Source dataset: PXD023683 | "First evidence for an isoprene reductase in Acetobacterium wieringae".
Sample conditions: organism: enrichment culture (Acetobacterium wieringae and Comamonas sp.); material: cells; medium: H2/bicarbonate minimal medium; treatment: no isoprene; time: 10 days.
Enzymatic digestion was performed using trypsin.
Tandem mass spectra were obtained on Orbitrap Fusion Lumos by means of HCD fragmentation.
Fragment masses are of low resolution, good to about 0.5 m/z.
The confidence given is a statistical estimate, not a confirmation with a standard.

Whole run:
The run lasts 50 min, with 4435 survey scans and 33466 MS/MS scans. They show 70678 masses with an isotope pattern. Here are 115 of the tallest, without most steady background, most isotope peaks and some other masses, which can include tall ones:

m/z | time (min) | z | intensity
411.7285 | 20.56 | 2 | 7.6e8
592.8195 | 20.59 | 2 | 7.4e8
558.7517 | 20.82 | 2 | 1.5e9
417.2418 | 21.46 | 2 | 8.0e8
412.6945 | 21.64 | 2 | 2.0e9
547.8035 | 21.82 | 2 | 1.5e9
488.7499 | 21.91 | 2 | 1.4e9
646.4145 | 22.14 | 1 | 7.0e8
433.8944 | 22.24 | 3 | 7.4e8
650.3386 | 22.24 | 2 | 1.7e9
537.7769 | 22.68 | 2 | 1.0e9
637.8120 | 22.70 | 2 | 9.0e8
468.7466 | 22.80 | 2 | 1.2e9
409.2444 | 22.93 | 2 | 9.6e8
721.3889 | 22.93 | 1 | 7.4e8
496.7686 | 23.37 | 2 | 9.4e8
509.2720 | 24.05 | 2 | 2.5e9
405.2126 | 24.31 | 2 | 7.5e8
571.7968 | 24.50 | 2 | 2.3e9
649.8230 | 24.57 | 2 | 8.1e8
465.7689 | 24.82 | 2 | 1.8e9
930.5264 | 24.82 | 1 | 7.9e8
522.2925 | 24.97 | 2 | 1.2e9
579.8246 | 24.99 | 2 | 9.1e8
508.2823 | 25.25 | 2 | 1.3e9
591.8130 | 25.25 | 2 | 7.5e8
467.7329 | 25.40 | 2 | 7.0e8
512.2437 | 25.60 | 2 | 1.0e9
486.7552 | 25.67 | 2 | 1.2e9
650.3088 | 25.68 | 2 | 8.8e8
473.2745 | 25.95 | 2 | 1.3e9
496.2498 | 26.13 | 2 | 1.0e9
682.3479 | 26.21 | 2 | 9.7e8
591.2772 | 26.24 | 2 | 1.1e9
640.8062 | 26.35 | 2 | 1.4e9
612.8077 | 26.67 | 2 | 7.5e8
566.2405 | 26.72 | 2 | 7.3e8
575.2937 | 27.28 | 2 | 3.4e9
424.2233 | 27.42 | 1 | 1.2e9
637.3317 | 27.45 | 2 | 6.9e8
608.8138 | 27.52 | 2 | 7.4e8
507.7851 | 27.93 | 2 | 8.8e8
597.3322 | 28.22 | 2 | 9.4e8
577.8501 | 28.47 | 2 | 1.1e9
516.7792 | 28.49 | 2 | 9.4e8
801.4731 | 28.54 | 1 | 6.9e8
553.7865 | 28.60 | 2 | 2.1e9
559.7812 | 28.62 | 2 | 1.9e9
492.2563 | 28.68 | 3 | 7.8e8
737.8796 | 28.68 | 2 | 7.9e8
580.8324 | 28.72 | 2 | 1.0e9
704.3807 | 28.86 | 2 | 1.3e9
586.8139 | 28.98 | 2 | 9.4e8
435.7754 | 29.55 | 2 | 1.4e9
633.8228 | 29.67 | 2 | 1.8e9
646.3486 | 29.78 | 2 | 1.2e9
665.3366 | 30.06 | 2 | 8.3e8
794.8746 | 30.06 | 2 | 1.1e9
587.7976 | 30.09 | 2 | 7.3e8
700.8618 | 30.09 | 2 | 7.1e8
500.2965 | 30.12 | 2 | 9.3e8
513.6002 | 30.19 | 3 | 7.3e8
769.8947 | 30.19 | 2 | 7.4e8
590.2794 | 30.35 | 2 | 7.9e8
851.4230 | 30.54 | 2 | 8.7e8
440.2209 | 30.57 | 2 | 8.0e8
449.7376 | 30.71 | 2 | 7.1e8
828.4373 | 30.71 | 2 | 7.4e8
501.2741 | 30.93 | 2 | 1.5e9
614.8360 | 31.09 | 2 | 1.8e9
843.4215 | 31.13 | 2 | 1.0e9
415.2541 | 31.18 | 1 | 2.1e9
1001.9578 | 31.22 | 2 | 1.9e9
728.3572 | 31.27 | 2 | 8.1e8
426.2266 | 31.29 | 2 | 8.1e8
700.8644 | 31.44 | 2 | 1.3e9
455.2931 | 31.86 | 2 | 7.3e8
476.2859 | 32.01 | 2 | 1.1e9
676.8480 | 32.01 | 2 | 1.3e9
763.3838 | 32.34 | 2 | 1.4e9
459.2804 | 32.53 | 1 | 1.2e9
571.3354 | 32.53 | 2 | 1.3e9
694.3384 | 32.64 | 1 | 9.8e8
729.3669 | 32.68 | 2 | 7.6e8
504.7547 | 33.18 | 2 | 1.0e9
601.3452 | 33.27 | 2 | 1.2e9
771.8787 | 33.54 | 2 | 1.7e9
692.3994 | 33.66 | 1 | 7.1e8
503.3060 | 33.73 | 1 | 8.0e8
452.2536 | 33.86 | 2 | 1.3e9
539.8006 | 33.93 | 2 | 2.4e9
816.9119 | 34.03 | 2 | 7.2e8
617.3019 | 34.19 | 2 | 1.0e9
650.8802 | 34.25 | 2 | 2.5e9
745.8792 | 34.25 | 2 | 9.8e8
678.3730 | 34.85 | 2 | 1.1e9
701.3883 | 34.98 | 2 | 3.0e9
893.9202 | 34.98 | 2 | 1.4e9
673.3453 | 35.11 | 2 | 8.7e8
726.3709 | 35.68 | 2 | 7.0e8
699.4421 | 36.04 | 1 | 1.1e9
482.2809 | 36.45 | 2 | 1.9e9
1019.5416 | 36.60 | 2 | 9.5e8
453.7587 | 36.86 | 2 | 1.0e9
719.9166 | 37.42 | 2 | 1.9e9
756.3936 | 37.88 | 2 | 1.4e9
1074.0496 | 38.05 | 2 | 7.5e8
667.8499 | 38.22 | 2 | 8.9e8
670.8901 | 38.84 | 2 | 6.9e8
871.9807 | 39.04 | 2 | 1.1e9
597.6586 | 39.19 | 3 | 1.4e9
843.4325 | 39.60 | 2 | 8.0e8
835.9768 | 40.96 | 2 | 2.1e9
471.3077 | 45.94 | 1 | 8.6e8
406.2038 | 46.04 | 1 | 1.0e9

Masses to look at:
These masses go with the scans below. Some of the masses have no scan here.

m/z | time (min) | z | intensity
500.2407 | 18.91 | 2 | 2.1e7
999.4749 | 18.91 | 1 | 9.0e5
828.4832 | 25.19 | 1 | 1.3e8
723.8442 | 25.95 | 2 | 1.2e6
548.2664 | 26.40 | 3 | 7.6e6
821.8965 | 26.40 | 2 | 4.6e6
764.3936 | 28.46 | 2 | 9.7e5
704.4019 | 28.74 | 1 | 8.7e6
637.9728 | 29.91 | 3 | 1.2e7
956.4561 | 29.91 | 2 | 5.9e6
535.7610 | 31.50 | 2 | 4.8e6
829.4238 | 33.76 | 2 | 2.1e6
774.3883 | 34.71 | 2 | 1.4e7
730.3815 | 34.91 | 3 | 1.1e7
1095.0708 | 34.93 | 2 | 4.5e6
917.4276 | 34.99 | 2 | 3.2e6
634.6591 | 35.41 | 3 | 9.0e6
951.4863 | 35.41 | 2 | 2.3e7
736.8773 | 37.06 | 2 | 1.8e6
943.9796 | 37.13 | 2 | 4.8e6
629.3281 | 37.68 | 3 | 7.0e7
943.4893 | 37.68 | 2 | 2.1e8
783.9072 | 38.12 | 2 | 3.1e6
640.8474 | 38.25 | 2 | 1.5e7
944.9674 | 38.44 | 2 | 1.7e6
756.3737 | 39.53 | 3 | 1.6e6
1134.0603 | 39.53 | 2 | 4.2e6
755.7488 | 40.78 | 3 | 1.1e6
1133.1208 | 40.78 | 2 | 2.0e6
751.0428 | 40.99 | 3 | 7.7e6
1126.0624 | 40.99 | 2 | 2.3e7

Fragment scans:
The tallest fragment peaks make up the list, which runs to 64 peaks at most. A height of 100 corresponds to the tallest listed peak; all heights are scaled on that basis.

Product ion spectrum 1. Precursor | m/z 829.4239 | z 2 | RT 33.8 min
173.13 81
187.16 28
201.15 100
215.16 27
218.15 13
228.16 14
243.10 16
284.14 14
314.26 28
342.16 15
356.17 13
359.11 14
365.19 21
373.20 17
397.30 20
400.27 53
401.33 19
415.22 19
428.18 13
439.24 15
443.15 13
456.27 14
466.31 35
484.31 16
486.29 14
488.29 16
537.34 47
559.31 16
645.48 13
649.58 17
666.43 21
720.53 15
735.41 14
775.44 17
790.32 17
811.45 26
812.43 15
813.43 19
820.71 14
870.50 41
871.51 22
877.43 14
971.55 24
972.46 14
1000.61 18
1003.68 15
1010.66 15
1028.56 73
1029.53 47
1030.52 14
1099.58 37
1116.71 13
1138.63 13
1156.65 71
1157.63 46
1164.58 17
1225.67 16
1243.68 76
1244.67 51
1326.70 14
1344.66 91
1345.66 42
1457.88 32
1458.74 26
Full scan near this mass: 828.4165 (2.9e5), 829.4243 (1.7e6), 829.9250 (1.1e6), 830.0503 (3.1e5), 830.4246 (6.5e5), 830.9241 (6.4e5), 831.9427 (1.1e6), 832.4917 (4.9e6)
Potential peptides: {"TVITSGAGTGFEATFAK": "high"}
Annotated peaks:
y2+	218.15
y3+	365.19
y4+	466.31
y5+	537.34
y6+	666.43
y7+	813.43
y8+	870.50
y9+	971.55
y9++	486.29
y10+	1028.56
y11+	1099.58
y12+	1156.65
y13+	1243.68
y14+	1344.66
y15+	1457.88
b2+	201.15
b3+	314.26
b4+	415.22
b6+	559.31
y12-H2O+	1138.63
y13-H2O+	1225.67
y14-H2O+	1326.70
y15-H2O++	720.53
b4-H2O+	397.30
b5-H2O+	484.31
a2+	173.13
prec-H2O++	820.71
y8+ 13C	871.51
y9+ 13C	972.46
y10+ 13C	1029.53
y12+ 13C	1157.63
y13+ 13C	1244.67
y14+ 13C	1345.66
y15+ 13C	1458.74

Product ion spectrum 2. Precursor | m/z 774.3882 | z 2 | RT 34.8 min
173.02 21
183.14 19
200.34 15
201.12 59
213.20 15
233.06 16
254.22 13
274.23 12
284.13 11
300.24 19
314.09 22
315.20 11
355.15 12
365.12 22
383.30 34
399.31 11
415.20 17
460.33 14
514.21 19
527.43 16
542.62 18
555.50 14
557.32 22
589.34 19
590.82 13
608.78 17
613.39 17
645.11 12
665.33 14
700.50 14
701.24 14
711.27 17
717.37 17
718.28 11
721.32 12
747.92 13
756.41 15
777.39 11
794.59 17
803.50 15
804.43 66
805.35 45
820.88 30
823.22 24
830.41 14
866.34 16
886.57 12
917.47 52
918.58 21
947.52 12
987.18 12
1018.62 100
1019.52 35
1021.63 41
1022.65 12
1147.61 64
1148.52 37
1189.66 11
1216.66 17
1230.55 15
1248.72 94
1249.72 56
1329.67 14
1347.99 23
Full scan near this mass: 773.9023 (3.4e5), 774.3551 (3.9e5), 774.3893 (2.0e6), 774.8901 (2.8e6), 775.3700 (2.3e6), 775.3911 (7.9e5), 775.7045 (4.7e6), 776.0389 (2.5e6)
Potential peptides: {"EAVTETLSQEWVR": "high"}
Annotated peaks:
y2+	274.23
y3+	460.33
y4+	589.34
y5+	717.37
y6+	804.43
y7+	917.47
y8+	1018.62
y9+	1147.61
y10+	1248.72
b2+	201.12
b3+	300.24
y11-H2O+	1329.67
b2-H2O+	183.14
b4-H2O+	383.30
b6-H2O+	613.39
y7+ 13C	918.58
y8+ 13C	1019.52
y9+ 13C	1148.52
y10+ 13C	1249.72

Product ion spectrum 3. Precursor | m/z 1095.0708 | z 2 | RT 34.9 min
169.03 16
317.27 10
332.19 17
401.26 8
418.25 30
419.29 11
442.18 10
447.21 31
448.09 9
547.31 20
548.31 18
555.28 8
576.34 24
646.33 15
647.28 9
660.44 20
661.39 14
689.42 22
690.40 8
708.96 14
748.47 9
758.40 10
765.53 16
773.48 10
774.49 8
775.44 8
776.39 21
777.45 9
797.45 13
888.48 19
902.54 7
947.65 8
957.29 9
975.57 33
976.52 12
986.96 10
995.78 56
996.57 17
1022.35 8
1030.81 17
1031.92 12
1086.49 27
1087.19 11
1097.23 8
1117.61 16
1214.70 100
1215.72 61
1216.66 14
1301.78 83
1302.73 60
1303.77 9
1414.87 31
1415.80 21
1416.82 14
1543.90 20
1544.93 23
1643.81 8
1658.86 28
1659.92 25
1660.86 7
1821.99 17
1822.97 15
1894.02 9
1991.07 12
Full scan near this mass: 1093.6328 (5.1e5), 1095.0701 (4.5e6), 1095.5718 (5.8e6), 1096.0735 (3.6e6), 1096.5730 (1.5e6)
Potential peptides: {"KAPAYDELSPSQELLETGIK": "high"}
Annotated peaks:
y3+	317.27
y4+	418.25
y5+	547.31
y6+	660.44
y7+	773.48
y8+	902.54
y10+	1117.61
y11+	1214.70
y12+	1301.78
y13+	1414.87
y14+	1543.90
y15+	1658.86
y16+	1821.99
y18++	995.78
b6+	646.33
b7+	775.44
b8+	888.48
b9+	975.57
b13++	708.96
b14++	765.53
y4-NH3+	401.26
b7-NH3+	758.40
b19++ or y19-H2O++	1022.35
y9+ or y19++	1030.81
y4+ 13C	419.29
b9+ 13C	976.52
y11+ 13C	1215.72
y12+ 13C	1302.73
y13+ 13C	1415.80
y14+ 13C	1544.93
y15+ 13C	1659.92
y16+ 13C	1822.97

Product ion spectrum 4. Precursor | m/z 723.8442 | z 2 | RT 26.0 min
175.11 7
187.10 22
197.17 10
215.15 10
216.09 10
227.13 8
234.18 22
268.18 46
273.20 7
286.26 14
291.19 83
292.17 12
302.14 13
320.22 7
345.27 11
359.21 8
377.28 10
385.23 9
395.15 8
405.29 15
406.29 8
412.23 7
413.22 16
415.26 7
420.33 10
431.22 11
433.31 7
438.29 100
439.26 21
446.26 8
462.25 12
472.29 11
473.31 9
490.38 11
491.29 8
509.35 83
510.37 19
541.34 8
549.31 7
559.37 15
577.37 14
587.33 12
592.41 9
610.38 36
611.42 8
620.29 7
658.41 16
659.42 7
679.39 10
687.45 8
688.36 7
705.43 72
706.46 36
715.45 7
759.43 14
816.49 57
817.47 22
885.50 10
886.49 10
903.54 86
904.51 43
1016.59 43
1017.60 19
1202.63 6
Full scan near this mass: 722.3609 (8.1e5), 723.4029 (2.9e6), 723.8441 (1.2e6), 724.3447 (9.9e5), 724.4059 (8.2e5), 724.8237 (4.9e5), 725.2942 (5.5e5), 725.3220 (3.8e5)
Potential peptides: {"EDGELSGTANQGLR": "high"}
Annotated peaks:
y1+	175.11
y3+	345.27
y4+	473.31
y5+	587.33
y6+	658.41
y7+	759.43
y8+	816.49
y9+	903.54
y10+	1016.59
y12+	1202.63
b3+	302.14
b4+	431.22
b7+	688.36
y9-H2O+	885.50
y9-NH3+	886.49
b2-H2O+	227.13
b4-H2O+	413.22
y8+ 13C	817.47
y9+ 13C	904.51
y10+ 13C	1017.60

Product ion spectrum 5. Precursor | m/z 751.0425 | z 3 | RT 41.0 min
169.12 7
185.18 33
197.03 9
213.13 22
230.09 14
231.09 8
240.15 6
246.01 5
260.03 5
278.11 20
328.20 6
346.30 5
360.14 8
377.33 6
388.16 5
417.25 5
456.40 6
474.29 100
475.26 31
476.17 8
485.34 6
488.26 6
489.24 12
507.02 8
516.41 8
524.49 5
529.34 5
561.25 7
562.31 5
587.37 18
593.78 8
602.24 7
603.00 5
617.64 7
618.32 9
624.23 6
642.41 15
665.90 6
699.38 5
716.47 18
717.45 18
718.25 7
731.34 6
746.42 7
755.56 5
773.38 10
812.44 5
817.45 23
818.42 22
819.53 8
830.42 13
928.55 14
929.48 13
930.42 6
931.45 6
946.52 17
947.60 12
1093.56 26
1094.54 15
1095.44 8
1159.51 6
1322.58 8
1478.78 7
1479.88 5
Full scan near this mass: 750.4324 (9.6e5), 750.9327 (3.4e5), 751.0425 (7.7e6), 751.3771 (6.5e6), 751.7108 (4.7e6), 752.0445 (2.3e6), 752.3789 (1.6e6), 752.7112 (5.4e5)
Potential peptides: {"VISGGPMMGVTQFETEIPVMK": "high"}
Annotated peaks:
y2+	278.11
y3+	377.33
y4+	474.29
y5+	587.37
y6+	716.47
y7+	817.45
y8+	946.52
y9+	1093.56
y11+	1322.58
y13+	1478.78
b2+	213.13
b7+	642.41
b8+	773.38
b9+	830.42
y3-NH3+	360.14
y6-NH3+	699.38
y8-H2O+	928.55
b9-H2O+	812.44
b11-H2O++	507.02
a2+	185.18
y4+ 13C	475.26
y8+ 13C	947.60
y9+ 13C	1094.54
y13+ 13C	1479.88

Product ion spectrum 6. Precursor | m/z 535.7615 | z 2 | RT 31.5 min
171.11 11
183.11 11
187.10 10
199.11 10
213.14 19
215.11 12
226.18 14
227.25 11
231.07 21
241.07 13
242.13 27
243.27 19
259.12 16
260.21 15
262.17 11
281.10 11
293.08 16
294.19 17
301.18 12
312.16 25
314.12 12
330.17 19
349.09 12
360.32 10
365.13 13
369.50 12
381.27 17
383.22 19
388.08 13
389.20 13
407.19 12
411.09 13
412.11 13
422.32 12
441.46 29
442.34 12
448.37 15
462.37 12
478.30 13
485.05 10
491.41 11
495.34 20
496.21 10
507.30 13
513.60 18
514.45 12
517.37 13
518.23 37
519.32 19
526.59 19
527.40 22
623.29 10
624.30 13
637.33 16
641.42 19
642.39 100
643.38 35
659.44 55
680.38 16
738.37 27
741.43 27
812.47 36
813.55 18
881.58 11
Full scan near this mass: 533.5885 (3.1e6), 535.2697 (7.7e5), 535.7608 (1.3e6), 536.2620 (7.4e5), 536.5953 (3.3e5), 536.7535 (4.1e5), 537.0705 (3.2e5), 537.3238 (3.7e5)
Potential peptides: {"EEAVFNSFK": "high"}
Annotated peaks:
y2+	294.19
y3+	381.27
y4+	495.34
y5+	642.39
y6+	741.43
y7+	812.47
b2+	259.12
b3+	330.17
y4-NH3+	478.30
b2-H2O+	241.07
b3-H2O+	312.16
a2+	231.07
y5+ 13C	643.38
y7+ 13C	813.55

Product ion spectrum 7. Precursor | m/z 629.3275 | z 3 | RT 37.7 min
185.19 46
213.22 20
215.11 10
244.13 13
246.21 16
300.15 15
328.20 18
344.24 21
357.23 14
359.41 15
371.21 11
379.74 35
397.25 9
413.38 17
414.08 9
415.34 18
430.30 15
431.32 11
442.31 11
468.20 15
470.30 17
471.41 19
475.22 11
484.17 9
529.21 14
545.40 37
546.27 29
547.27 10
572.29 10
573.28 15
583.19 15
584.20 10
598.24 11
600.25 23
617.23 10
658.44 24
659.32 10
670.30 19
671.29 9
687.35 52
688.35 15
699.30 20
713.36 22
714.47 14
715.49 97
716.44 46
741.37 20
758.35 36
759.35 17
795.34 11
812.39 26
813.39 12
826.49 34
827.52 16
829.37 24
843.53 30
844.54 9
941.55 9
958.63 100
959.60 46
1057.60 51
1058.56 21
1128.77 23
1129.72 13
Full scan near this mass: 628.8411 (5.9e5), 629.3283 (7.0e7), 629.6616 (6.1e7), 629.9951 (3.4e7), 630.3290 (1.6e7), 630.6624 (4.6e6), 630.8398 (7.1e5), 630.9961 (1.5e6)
Potential peptides: {"IVDMNNAAVDQGIDALVK": "high"}
Annotated peaks:
y2+	246.21
y3+	359.41
y4+	430.30
y5+	545.40
y6+	658.44
y7+	715.49
y8+	843.53
y9+	958.63
y10+	1057.60
y11+	1128.77
b2+	213.22
b3+	328.20
b5+	573.28
b6+	687.35
b7+	758.35
b7++	379.74
b8+	829.37
y8-NH3+	826.49
y9-NH3+	941.55
b6-NH3+	670.30
b7-NH3+	741.37
a2+	185.19
a3+	300.15
y6+ 13C	659.32
b6-NH3+ 13C	671.29
b6+ 13C	688.35
y7+ 13C	716.44
b7+ 13C	759.35
y8-NH3+ 13C	827.52
y8+ 13C	844.54
y9+ 13C	959.60
y10+ 13C	1058.56
y11+ 13C	1129.72

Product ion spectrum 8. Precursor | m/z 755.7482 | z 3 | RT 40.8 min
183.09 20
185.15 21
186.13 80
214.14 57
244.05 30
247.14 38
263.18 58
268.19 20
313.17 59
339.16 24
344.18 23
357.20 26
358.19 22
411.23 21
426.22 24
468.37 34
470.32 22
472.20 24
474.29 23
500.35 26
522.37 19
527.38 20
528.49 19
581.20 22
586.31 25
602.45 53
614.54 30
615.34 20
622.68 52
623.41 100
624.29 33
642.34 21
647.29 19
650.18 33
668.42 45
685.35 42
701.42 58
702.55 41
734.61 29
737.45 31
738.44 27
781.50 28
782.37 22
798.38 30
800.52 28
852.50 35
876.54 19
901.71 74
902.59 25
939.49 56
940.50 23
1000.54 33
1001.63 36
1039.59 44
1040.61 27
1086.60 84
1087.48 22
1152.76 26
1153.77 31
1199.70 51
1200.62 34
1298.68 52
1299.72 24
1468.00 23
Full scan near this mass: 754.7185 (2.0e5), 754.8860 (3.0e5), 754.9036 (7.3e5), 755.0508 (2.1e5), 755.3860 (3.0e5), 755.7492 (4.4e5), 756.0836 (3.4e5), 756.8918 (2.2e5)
Potential peptides: {"NVDGEAVIPIGAEVTVVGIEGVK": "high"}
Annotated peaks:
y6+	602.45
y7+	701.42
y8+	800.52
y9+	901.71
y10+	1000.54
y15+	1468.00
y15++	734.61
b2+	214.14
b6+	586.31
b7+	685.35
b8+	798.38
y5-H2O+	527.38
b21-H2O++	1001.63
a2+	186.13
y9+ 13C	902.59

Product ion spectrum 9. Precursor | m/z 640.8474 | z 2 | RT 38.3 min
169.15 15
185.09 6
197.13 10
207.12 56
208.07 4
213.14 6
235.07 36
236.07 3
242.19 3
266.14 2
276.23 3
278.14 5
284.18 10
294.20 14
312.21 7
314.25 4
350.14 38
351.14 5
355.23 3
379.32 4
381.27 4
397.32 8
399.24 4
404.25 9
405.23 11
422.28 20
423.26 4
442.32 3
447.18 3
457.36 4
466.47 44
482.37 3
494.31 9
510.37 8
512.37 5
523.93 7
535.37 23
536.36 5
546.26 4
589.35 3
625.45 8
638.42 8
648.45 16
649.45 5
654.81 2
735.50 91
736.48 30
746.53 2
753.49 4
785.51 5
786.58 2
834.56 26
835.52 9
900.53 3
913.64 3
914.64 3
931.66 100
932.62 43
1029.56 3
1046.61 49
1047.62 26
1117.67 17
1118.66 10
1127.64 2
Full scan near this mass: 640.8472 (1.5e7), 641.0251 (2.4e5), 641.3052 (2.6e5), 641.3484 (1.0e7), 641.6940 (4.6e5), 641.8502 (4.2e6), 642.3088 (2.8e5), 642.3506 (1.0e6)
Potential peptides: {"YADPVSLIQFK": "high"}
Annotated peaks:
y2+	294.20
y3+	422.28
y4+	535.37
y5+	648.45
y6+	735.50
y7+	834.56
y8+	931.66
y8++	466.47
y9+	1046.61
y9++	523.93
y10+	1117.67
b2+	235.07
b3+	350.14
b4+	447.18
b5+	546.26
b7+	746.53
y2-H2O+	276.23
y3-H2O+	404.25
y3-NH3+	405.23
y8-H2O+	913.64
y9-NH3+	1029.56
a2+	207.12
b3+ 13C	351.14
y3+ 13C	423.26
y4+ 13C	536.36
y5+ 13C	649.45
y6+ 13C	736.48
y7+ 13C	835.52
y8+ 13C	932.62
y9+ 13C	1047.62
y10+ 13C	1118.66

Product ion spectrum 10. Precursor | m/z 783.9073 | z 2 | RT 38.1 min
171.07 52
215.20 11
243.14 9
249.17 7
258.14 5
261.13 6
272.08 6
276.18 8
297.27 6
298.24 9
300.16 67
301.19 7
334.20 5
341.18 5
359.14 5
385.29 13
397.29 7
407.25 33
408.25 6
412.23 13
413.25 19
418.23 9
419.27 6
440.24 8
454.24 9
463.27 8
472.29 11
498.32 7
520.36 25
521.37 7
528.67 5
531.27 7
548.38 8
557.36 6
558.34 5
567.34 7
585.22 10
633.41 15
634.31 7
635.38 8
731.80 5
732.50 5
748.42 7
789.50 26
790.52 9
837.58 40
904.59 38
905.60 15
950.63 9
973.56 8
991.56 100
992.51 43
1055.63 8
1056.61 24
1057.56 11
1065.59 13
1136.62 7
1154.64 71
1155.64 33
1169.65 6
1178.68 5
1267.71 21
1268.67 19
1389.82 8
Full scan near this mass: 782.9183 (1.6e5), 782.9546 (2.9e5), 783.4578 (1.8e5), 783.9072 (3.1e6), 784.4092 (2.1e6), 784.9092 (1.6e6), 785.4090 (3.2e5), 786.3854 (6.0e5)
Potential peptides: {"GLELYSN[Deamidated]GVLIMEK": "high"}
Annotated peaks:
y2+	276.18
y3+	407.25
y4+	520.36
y5+	633.41
y6+	732.50
y7+	789.50
y8+	904.59
y9+	991.56
y10+	1154.64
y11+	1267.71
b2+	171.07
b3+	300.16
b4+	413.25
y2-H2O+	258.14
y9-H2O+	973.56
y10-H2O+	1136.62
a3+	272.08
a4+	385.29
a5+	548.38
a6+	635.38
y3+ 13C	408.25
y4+ 13C	521.37
y5+ 13C	634.31
y7+ 13C	790.52
y8+ 13C	905.60
y9+ 13C	992.51
y10+ 13C	1155.64
y11+ 13C	1268.67

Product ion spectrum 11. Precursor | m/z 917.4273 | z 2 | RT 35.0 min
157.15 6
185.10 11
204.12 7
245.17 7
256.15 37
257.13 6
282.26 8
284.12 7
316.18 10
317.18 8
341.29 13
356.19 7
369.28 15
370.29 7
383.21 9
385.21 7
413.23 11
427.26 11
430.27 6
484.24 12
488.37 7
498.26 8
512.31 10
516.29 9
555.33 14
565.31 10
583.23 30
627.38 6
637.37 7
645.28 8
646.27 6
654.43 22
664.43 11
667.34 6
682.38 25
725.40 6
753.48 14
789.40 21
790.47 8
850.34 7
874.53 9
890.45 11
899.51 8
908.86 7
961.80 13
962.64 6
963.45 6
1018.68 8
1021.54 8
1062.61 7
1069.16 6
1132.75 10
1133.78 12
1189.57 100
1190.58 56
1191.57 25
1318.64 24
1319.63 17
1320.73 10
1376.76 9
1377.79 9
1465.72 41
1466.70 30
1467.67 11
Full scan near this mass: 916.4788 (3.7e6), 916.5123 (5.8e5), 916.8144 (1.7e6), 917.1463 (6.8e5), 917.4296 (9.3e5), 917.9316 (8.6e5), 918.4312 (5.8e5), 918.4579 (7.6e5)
Potential peptides: {"SPAIFEPAMTPEEQMR": "high"}
Annotated peaks:
y6+	789.40
y7+	890.45
y8+	1021.54
y10+	1189.57
y11+	1318.64
y12+	1465.72
b2+	185.10
b3+	256.15
b4+	369.28
b5+	516.29
b6+	645.28
b5-H2O+	498.26
b6-H2O+	627.38
b7-NH3+	725.40
a4+	341.29
a5+	488.37
y6+ 13C	790.47
y10+ 13C	1190.58
y11+ 13C	1319.63
y12+ 13C	1466.70

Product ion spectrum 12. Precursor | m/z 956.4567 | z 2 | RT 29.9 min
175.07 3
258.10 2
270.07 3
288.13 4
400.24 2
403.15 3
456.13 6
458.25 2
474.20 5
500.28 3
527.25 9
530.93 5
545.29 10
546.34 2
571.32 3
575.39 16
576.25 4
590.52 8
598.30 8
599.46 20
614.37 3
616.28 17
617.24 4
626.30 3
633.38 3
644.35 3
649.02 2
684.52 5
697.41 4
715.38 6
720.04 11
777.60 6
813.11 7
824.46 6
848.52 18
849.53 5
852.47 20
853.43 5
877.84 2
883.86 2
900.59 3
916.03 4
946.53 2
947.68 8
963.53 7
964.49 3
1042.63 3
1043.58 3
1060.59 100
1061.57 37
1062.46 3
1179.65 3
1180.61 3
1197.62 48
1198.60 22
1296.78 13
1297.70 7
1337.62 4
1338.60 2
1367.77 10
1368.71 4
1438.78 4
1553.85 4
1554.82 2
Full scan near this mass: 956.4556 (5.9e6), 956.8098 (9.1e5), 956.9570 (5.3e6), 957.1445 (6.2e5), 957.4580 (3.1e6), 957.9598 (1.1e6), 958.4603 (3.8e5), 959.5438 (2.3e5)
Potential peptides: {"ASEADAAVHPDASDLSSLR": "high"}
Annotated peaks:
y1+	175.07
y5+	575.39
y8+	848.52
y9+	963.53
y10+	1060.59
y10++	530.93
y11+	1197.62
y11++	599.46
y12+	1296.78
y12++	649.02
y13+	1367.77
y13++	684.52
y14+	1438.78
y14++	720.04
y15+	1553.85
b5+	474.20
b6+	545.29
b7+	616.28
b8+	715.38
b9+	852.47
b14+	1337.62
y9-NH3+	946.53
y10-H2O+	1042.63
y11-H2O+	1179.65
b6-H2O+	527.25
b7-H2O+	598.30
b8-H2O+	697.41
a9+	824.46
prec-H2O++	947.68
b6+ 13C	546.34
y5+ 13C	576.25
b7+ 13C	617.24
y8+ 13C	849.53
b9+ 13C	853.43
y9+ 13C	964.49
y10+ 13C	1061.57
y11+ 13C	1198.60
y12+ 13C	1297.70
b14+ 13C	1338.60
y13+ 13C	1368.71
y15+ 13C	1554.82

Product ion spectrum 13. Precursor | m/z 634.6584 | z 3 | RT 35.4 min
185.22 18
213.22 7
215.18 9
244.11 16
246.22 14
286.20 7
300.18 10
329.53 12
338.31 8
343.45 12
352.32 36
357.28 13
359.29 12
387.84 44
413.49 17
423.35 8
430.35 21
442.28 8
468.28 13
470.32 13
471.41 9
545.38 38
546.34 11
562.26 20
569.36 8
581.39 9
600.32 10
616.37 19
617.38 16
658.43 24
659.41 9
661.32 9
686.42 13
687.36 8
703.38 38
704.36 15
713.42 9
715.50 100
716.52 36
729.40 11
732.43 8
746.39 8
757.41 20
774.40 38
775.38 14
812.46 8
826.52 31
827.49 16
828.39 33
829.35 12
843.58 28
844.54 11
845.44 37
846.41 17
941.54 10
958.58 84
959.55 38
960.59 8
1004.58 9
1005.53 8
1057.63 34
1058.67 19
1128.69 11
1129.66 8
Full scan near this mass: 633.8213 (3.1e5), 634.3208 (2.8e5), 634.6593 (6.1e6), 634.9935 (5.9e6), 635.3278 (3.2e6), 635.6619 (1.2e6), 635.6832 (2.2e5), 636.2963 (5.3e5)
Relative to scan 7, the neutral mass is about 15.99 Da heavier. Shared peaks include scan 7's y4+, y5+, y6+, y7+, y8+, y9+, y10+ and y11+. Moved by the same mass, divided by the ion's charge: scan 7's b6+ to 703.38, b7+ to 774.40, b7++ to 387.84.
Potential peptides: {"IVDM[Oxidation]NNAAVDQGIDALVK": "high"}
Annotated peaks:
y2+	246.22
y3+	359.29
y4+	430.35
y5+	545.38
y6+	658.43
y7+	715.50
y8+	843.58
y9+	958.58
y10+	1057.63
y11+	1128.69
y12++	600.32
b2+	213.22
b6+	703.38
b6++	352.32
b7+	774.40
b7++	387.84
b8++	423.35
y8-NH3+	826.52
y9-NH3+	941.54
b6-NH3+	686.42
b7-NH3+	757.41
a2+	185.22
a3+	300.18
a7+	746.39
b8+ or y16++	845.44
y5+ 13C	546.34
y6+ 13C	659.41
b6+ 13C	704.36
y7+ 13C	716.52
b7+ 13C	775.38
y8-NH3+ 13C	827.49
y8+ 13C	844.54
y9+ 13C	959.55
y10+ 13C	1058.67
y11+ 13C	1129.66

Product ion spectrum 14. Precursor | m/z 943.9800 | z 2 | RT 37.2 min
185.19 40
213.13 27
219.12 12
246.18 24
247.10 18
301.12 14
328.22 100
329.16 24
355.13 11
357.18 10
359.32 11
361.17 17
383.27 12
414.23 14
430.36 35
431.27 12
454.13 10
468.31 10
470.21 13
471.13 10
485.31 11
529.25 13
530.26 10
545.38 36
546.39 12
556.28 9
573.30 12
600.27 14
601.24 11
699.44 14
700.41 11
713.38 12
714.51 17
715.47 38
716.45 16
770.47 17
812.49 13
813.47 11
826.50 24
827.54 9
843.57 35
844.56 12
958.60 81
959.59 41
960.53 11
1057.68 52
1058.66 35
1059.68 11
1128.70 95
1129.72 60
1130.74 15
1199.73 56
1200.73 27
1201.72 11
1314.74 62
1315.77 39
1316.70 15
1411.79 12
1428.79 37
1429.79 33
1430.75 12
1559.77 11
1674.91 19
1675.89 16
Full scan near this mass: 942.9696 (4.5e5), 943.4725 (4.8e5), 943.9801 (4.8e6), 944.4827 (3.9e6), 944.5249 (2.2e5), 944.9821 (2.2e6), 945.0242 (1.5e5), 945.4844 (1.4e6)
Relative to scan 7, the neutral mass is about 0.98 Da heavier. Shared peaks include that scan's y3+, y4+, y5+, y7+, y8+, y9+, y10+ and y11+.
Potential peptides: {"IVDMNN[Deamidated]AAVDQGIDALVK": "fairly high"}
Annotated peaks:
y2+	246.18
y3+	359.32
y4+	430.36
y5+	545.38
y7+	715.47
y8+	843.57
y9+	958.60
y10+	1057.68
y10++	529.25
y11+	1128.70
y12+	1199.73
y13+	1314.74
y14+	1428.79
y15+	1559.77
y16+	1674.91
b2+	213.13
b3+	328.22
b5+	573.30
y8-NH3+	826.50
y14-NH3+	1411.79
b5-NH3+	556.28
b8-H2O+	812.49
a2+	185.19
y5+ 13C	546.39
y7+ 13C	716.45
y8-NH3+ 13C	827.54
y8+ 13C	844.56
y9+ 13C	959.59
y10+ 13C	1058.66
y11+ 13C	1129.72
y12+ 13C	1200.73
y13+ 13C	1315.77
y14+ 13C	1429.79
y16+ 13C	1675.89

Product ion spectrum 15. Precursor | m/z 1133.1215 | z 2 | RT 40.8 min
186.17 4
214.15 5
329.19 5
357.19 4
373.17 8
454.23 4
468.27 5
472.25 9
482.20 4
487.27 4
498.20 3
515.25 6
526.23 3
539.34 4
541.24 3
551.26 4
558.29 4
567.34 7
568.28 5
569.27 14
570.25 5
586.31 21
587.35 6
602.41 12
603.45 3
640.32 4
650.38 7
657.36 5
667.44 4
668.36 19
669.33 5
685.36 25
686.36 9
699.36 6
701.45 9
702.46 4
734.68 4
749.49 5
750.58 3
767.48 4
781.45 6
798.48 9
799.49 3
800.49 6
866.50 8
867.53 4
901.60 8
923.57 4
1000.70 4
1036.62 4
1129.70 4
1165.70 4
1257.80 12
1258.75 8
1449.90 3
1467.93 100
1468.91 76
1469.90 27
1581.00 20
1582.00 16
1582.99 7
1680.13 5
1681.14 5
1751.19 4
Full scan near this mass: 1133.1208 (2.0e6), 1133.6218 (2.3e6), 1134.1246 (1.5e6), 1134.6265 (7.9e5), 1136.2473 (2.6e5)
Same neutral mass as scan 8, in a different charge state and at about the same time. Shared peaks include scan 8's b8+, y6+, y7+, y8+, y9+, y10+, y15+ and y15++.
Potential peptides: {"NVDGEAVIPIGAEVTVVGIEGVK": "high"}
Annotated peaks:
y6+	602.41
y7+	701.45
y8+	800.49
y9+	901.60
y10+	1000.70
y11+	1129.70
y13+	1257.80
y15+	1467.93
y15++	734.68
y16+	1581.00
y17+	1680.13
y18+	1751.19
b2+	214.15
b3+	329.19
b5+	515.25
b6+	586.31
b7+	685.36
b8+	798.48
y15-H2O+	1449.90
b5-NH3+	498.20
b6-NH3+	569.27
b7-H2O+	667.44
b7-NH3+	668.36
b8-NH3+	781.45
a2+	186.17
a5+	487.27
a6+	558.29
a7+	657.36
b6-NH3+ 13C	570.25
b6+ 13C	587.35
y6+ 13C	603.45
b7-NH3+ 13C	669.33
b7+ 13C	686.36
y7+ 13C	702.46
b8+ 13C	799.49
y13+ 13C	1258.75
y15+ 13C	1468.91
y16+ 13C	1582.00
y17+ 13C	1681.14

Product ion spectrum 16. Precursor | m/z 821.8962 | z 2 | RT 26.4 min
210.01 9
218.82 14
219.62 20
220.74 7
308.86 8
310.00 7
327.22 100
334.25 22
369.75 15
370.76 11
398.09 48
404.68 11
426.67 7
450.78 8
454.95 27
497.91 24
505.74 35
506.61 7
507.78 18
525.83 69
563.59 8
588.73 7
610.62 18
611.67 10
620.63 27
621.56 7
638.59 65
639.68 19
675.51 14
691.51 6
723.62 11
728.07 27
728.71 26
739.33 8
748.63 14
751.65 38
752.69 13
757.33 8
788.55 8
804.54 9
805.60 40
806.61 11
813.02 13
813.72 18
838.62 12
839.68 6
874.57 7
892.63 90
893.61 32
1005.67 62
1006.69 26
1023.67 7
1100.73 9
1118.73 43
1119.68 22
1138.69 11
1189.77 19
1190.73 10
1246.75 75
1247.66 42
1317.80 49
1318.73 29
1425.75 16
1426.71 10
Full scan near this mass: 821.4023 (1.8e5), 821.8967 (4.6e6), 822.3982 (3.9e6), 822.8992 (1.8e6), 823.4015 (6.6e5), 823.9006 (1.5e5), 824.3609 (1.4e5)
Potential peptides: {"MGHAGALISGGADTADAK": "high"}
Annotated peaks:
y5+	505.74
y7+	691.51
y8+	748.63
y9+	805.60
y10+	892.63
y11+	1005.67
y12+	1118.73
y13+	1189.77
y14+	1246.75
y15+	1317.80
y16++	728.07
b7+	638.59
b8+	751.65
b9+	838.62
b12+	1023.67
b13+	1138.69
b16+	1425.75
y9-NH3+	788.55
y10-H2O+	874.57
y12-H2O+	1100.73
a7+	610.62
a8+	723.62
y6+ or b7-H2O+	620.63
prec-H2O++	813.02
y5+ 13C	506.61
b7+ 13C	639.68
b8+ 13C	752.69
y9+ 13C	806.61
b9+ 13C	839.68
y10+ 13C	893.61
y11+ 13C	1006.69
y12+ 13C	1119.68
y13+ 13C	1190.73
y14+ 13C	1247.66
y15+ 13C	1318.73
b16+ 13C	1426.71

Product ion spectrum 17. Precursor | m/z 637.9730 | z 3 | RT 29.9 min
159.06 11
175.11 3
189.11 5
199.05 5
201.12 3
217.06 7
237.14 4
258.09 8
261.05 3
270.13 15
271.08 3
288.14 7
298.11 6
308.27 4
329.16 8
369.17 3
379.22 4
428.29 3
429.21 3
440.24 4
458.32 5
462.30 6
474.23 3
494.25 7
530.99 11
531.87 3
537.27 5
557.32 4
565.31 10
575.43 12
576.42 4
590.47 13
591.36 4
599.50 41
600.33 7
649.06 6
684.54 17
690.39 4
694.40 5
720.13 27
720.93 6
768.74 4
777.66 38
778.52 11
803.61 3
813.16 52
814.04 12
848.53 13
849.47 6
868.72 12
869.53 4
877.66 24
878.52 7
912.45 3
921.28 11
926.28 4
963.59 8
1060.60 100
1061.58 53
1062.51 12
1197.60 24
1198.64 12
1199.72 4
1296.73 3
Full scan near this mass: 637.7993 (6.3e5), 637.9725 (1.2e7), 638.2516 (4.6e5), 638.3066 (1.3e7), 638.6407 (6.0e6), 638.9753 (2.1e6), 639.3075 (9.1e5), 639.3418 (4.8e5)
The same neutral mass as scan 12, at another charge and at about the same time. The peaks in common include that scan's y10+, y10++, y11+, y11++, y12+, y12++, y13++ and y14++.
Potential peptides: {"ASEADAAVHPDASDLSSLR": "high"}
Annotated peaks:
y1+	175.11
y4+	462.30
y5+	575.43
y6+	690.39
y8+	848.53
y9+	963.59
y10+	1060.60
y10++	530.99
y11+	1197.60
y11++	599.50
y12+	1296.73
y12++	649.06
y13++	684.54
y14++	720.13
y15++	777.66
y17++	877.66
y18++	921.28
b2+	159.06
b3+	288.14
b5+	474.23
y5-H2O+	557.32
y11-H2O++	590.47
y17-H2O++	868.72
b3-H2O+ or y2-H2O+	270.13
y16++ or b17++	813.16
y5+ 13C	576.42
y8+ 13C	849.47
y10+ 13C	1061.58
y11+ 13C	1198.64

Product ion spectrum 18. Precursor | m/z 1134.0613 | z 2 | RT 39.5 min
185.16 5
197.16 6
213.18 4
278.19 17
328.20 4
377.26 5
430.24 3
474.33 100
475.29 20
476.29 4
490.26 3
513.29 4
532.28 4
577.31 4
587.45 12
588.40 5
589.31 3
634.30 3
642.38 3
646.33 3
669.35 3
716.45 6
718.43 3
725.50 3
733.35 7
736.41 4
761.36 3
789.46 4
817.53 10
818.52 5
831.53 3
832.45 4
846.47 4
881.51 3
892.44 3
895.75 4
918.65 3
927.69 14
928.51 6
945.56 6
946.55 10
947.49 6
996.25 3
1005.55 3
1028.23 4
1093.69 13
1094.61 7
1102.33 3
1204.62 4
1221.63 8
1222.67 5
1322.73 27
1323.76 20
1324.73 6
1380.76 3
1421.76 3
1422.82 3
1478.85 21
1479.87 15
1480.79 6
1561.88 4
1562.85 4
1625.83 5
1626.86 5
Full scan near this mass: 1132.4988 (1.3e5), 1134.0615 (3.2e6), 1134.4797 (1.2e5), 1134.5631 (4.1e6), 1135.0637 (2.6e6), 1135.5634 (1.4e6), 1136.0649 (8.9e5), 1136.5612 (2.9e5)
Against scan 5, this peptide measures about 16.00 Da heavier. The peaks in common include that scan's y4+, y5+, y6+, y7+, y8+, y9+, y11+ and y13+. Moved by the same mass: that scan's b8+ to 789.46, b9+ to 846.47.
Potential peptides: {"VISGGPMM[Oxidation]GVTQFETEIPVMK": "fairly high"}
Annotated peaks:
y2+	278.19
y3+	377.26
y4+	474.33
y5+	587.45
y6+	716.45
y7+	817.53
y8+	946.55
y9+	1093.69
y10+	1221.63
y11+	1322.73
y12+	1421.76
y13+	1478.85
y14+	1625.83
y16++	927.69
y19++	1028.23
b2+	213.18
b7+	642.38
b8+	789.46
b9+	846.47
b10+	945.56
y10-NH3+	1204.62
a2+	185.16
a8+	761.36
y4+ 13C	475.29
y5+ 13C	588.40
y8+ 13C	947.49
y9+ 13C	1094.61
y10+ 13C	1222.67
y11+ 13C	1323.76
y13+ 13C	1479.87
y14+ 13C	1626.86

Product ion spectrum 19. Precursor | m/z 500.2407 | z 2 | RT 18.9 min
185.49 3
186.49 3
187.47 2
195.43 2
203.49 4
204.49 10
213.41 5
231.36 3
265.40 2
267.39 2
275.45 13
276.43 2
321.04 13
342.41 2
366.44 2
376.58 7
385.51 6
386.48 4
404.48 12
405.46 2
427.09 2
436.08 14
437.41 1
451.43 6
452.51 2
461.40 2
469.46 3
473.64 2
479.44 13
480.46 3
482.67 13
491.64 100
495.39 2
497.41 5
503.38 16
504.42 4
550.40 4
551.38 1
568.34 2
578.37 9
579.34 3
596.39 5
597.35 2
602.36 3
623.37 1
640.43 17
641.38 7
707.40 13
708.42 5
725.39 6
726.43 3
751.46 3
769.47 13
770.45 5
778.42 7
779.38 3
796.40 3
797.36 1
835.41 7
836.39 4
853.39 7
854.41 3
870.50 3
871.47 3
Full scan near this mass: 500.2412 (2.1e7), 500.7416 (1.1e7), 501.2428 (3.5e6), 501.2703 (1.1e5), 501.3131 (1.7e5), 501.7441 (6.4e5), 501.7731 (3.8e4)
Potential peptides: {"ETEHVEAGK": "high"}
Annotated peaks:
y3+	275.45
y4+	404.48
y5+	503.38
y6+	640.43
y6++	321.04
y7+	769.47
y8+	870.50
y8++	436.08
b4+	497.41
b5+	596.39
b6+	725.39
b7+	796.40
b8+	853.39
y7-H2O+	751.46
b5-H2O+	578.37
b6-H2O+	707.40
b7-H2O+	778.42
b8-H2O+	835.41
a5+	568.34
prec-H2O++	491.64
y4+ 13C	405.46
y5+ 13C	504.42
b5-H2O+ 13C	579.34
b5+ 13C	597.35
y6+ 13C	641.38
b6-H2O+ 13C	708.42
b6+ 13C	726.43
y7+ 13C	770.45
b7-H2O+ 13C	779.38
b7+ 13C	797.36
b8-H2O+ 13C	836.39
b8+ 13C	854.41

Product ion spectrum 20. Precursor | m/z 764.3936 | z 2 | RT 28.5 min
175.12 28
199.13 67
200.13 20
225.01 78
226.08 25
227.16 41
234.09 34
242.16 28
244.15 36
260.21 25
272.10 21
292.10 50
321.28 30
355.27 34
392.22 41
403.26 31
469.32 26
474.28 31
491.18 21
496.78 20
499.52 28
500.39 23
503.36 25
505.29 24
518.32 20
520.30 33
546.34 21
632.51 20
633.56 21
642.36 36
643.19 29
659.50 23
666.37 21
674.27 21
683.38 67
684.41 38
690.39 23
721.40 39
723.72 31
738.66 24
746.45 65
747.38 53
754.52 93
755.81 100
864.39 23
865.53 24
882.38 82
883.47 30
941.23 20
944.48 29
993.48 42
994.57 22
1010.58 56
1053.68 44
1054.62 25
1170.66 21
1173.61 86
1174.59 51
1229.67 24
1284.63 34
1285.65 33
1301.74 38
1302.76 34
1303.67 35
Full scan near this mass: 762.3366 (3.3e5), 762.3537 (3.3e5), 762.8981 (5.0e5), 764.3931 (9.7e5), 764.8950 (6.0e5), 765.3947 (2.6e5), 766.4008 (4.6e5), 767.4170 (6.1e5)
Potential peptides: {"LLQYQQAYQASSK": "high"}
Annotated peaks:
y2+	234.09
y3+	321.28
y4+	392.22
y5+	520.30
y6+	683.38
y7+	754.52
y8+	882.38
y9+	1010.58
y10+	1173.61
y11+	1301.74
b2+	227.16
b3+	355.27
b4+	518.32
y5-NH3+	503.36
y6-NH3+	666.37
y8-H2O+	864.39
y8-NH3+	865.53
y9-H2O++	496.78
a2+	199.13
prec-H2O++	755.81
y6+ 13C	684.41
y8+ 13C	883.47
y10+ 13C	1174.59
y11+ 13C	1302.76

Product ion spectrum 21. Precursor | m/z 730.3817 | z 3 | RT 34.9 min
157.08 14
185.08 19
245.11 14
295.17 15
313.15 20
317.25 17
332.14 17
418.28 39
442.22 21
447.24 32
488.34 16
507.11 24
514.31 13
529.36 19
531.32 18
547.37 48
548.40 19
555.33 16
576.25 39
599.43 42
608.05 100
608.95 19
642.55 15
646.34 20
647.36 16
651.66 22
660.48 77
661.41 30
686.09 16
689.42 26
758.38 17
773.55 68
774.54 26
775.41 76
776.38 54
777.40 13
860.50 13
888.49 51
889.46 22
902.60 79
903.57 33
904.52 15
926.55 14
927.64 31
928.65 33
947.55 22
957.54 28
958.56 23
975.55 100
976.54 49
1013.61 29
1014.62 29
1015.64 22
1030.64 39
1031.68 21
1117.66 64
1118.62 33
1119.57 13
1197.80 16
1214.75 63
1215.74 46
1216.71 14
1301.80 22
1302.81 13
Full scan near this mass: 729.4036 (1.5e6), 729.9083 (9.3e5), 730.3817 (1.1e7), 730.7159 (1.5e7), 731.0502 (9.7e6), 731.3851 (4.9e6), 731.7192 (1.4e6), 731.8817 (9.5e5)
Same neutral mass as scan 3, at another charge and at about the same time. Shared peaks include that scan's y4+, y5+, y6+, y7+, y8+, y10+, y11+ and y12+.
Potential peptides: {"KAPAYDELSPSQELLETGIK": "high"}
Annotated peaks:
y3+	317.25
y4+	418.28
y5+	547.37
y6+	660.48
y7+	773.55
y8+	902.60
y9+	1030.64
y10+	1117.66
y11+	1214.75
y11++	608.05
y12+	1301.80
y12++	651.66
b5+	531.32
b6+	646.34
b7+	775.41
b8+	888.49
b9+	975.55
b9++	488.34
y5-H2O+	529.36
b5-NH3+	514.31
b7-NH3+	758.38
b9-H2O+	957.54
a8+	860.50
y12-H2O++ or y6-H2O+	642.55
y5+ 13C	548.40
y6+ 13C	661.41
y7+ 13C	774.54
b8+ 13C	889.46
y8+ 13C	903.57
b9+ 13C	976.54
y9+ 13C	1031.68
y10+ 13C	1118.62
y11+ 13C	1215.74
y12+ 13C	1302.81

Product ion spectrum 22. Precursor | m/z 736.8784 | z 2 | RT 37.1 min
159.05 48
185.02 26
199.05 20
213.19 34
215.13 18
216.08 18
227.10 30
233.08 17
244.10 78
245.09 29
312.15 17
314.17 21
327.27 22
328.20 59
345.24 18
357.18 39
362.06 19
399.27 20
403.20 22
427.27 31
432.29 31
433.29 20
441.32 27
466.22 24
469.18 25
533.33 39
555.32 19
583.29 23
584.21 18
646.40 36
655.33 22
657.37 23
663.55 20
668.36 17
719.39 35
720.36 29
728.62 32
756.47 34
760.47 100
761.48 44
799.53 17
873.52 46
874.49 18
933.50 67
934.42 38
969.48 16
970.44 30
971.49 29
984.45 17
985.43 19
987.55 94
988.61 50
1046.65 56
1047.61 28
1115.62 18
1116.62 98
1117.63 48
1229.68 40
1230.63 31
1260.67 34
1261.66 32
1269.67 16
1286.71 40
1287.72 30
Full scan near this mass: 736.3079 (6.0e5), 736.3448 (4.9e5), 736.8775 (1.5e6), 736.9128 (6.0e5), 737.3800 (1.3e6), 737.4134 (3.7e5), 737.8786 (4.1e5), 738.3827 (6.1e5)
Potential peptides: {"WGLENLNLTQER": "high"}
Annotated peaks:
y3+	432.29
y4+	533.33
y5+	646.40
y6+	760.47
y7+	873.52
y8+	987.55
y9+	1116.62
y10+	1229.68
y11+	1286.71
b2+	244.10
b3+	357.18
y8-H2O+	969.48
y11-NH3+	1269.67
b2-NH3+	227.10
b5-NH3+	583.29
a2+	216.08
y6+ 13C	761.48
y7+ 13C	874.49
y8+ 13C	988.61
y9+ 13C	1117.63
y10+ 13C	1230.63
y11+ 13C	1287.72

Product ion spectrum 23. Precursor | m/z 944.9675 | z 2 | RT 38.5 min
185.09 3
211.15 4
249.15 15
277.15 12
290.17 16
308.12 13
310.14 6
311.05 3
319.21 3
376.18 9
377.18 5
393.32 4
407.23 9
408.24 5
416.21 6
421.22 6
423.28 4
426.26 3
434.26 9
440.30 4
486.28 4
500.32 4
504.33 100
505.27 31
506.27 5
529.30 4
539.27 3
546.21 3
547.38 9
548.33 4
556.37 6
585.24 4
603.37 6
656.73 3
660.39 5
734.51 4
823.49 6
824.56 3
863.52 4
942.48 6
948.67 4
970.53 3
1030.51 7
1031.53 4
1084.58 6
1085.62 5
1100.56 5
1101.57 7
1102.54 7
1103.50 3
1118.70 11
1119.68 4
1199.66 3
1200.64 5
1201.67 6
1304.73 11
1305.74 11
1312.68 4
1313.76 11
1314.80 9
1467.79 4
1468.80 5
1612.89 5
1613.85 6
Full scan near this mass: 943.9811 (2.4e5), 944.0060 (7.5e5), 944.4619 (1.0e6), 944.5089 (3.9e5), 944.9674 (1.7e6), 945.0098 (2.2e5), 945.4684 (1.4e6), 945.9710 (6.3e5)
Potential peptides: {"YIADNDINFYIIN[Deamidated]ATK": "medium"}
Annotated peaks:
y3+	319.21
y4+	434.26
y5+	547.38
y6+	660.39
y7+	823.49
y8+	970.53
y9+	1084.58
y11+	1312.68
y14+	1612.89
y15++	863.52
b2+	277.15
y4-H2O+	416.21
y5-H2O+	529.30
a2+	249.15
a10+	1201.67
a14+	1613.85
y5+ 13C	548.33
y7+ 13C	824.56
y9+ 13C	1085.62

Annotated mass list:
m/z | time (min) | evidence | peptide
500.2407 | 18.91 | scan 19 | ETEHVEAGK
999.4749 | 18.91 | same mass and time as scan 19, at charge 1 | ETEHVEAGK
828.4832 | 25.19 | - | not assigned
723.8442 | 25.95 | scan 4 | EDGELSGTANQGLR
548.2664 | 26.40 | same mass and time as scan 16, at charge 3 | MGHAGALISGGADTADAK
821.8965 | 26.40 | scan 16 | MGHAGALISGGADTADAK
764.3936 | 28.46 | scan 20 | LLQYQQAYQASSK
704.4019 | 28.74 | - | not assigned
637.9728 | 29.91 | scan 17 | ASEADAAVHPDASDLSSLR
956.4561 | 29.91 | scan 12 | ASEADAAVHPDASDLSSLR
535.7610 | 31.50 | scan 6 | EEAVFNSFK
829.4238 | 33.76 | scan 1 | TVITSGAGTGFEATFAK
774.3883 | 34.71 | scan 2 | EAVTETLSQEWVR
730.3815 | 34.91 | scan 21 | KAPAYDELSPSQELLETGIK
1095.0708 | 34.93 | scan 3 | KAPAYDELSPSQELLETGIK
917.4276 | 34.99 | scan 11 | SPAIFEPAMTPEEQMR
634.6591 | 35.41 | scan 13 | IVDM[Oxidation]NNAAVDQGIDALVK
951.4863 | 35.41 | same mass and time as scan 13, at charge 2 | IVDM[Oxidation]NNAAVDQGIDALVK
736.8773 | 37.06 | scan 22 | WGLENLNLTQER
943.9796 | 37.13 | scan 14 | IVDMNN[Deamidated]AAVDQGIDALVK
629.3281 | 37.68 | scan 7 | IVDMNNAAVDQGIDALVK
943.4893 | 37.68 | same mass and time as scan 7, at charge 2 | IVDMNNAAVDQGIDALVK
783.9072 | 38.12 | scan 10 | GLELYSN[Deamidated]GVLIMEK
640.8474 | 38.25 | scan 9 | YADPVSLIQFK
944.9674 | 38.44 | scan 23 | YIADNDINFYIIN[Deamidated]ATK (uncertain)
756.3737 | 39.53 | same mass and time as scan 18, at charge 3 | VISGGPMM[Oxidation]GVTQFETEIPVMK
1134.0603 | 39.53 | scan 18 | VISGGPMM[Oxidation]GVTQFETEIPVMK
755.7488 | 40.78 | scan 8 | NVDGEAVIPIGAEVTVVGIEGVK
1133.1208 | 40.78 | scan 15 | NVDGEAVIPIGAEVTVVGIEGVK
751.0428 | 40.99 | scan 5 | VISGGPMMGVTQFETEIPVMK
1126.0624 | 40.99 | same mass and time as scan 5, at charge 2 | VISGGPMMGVTQFETEIPVMK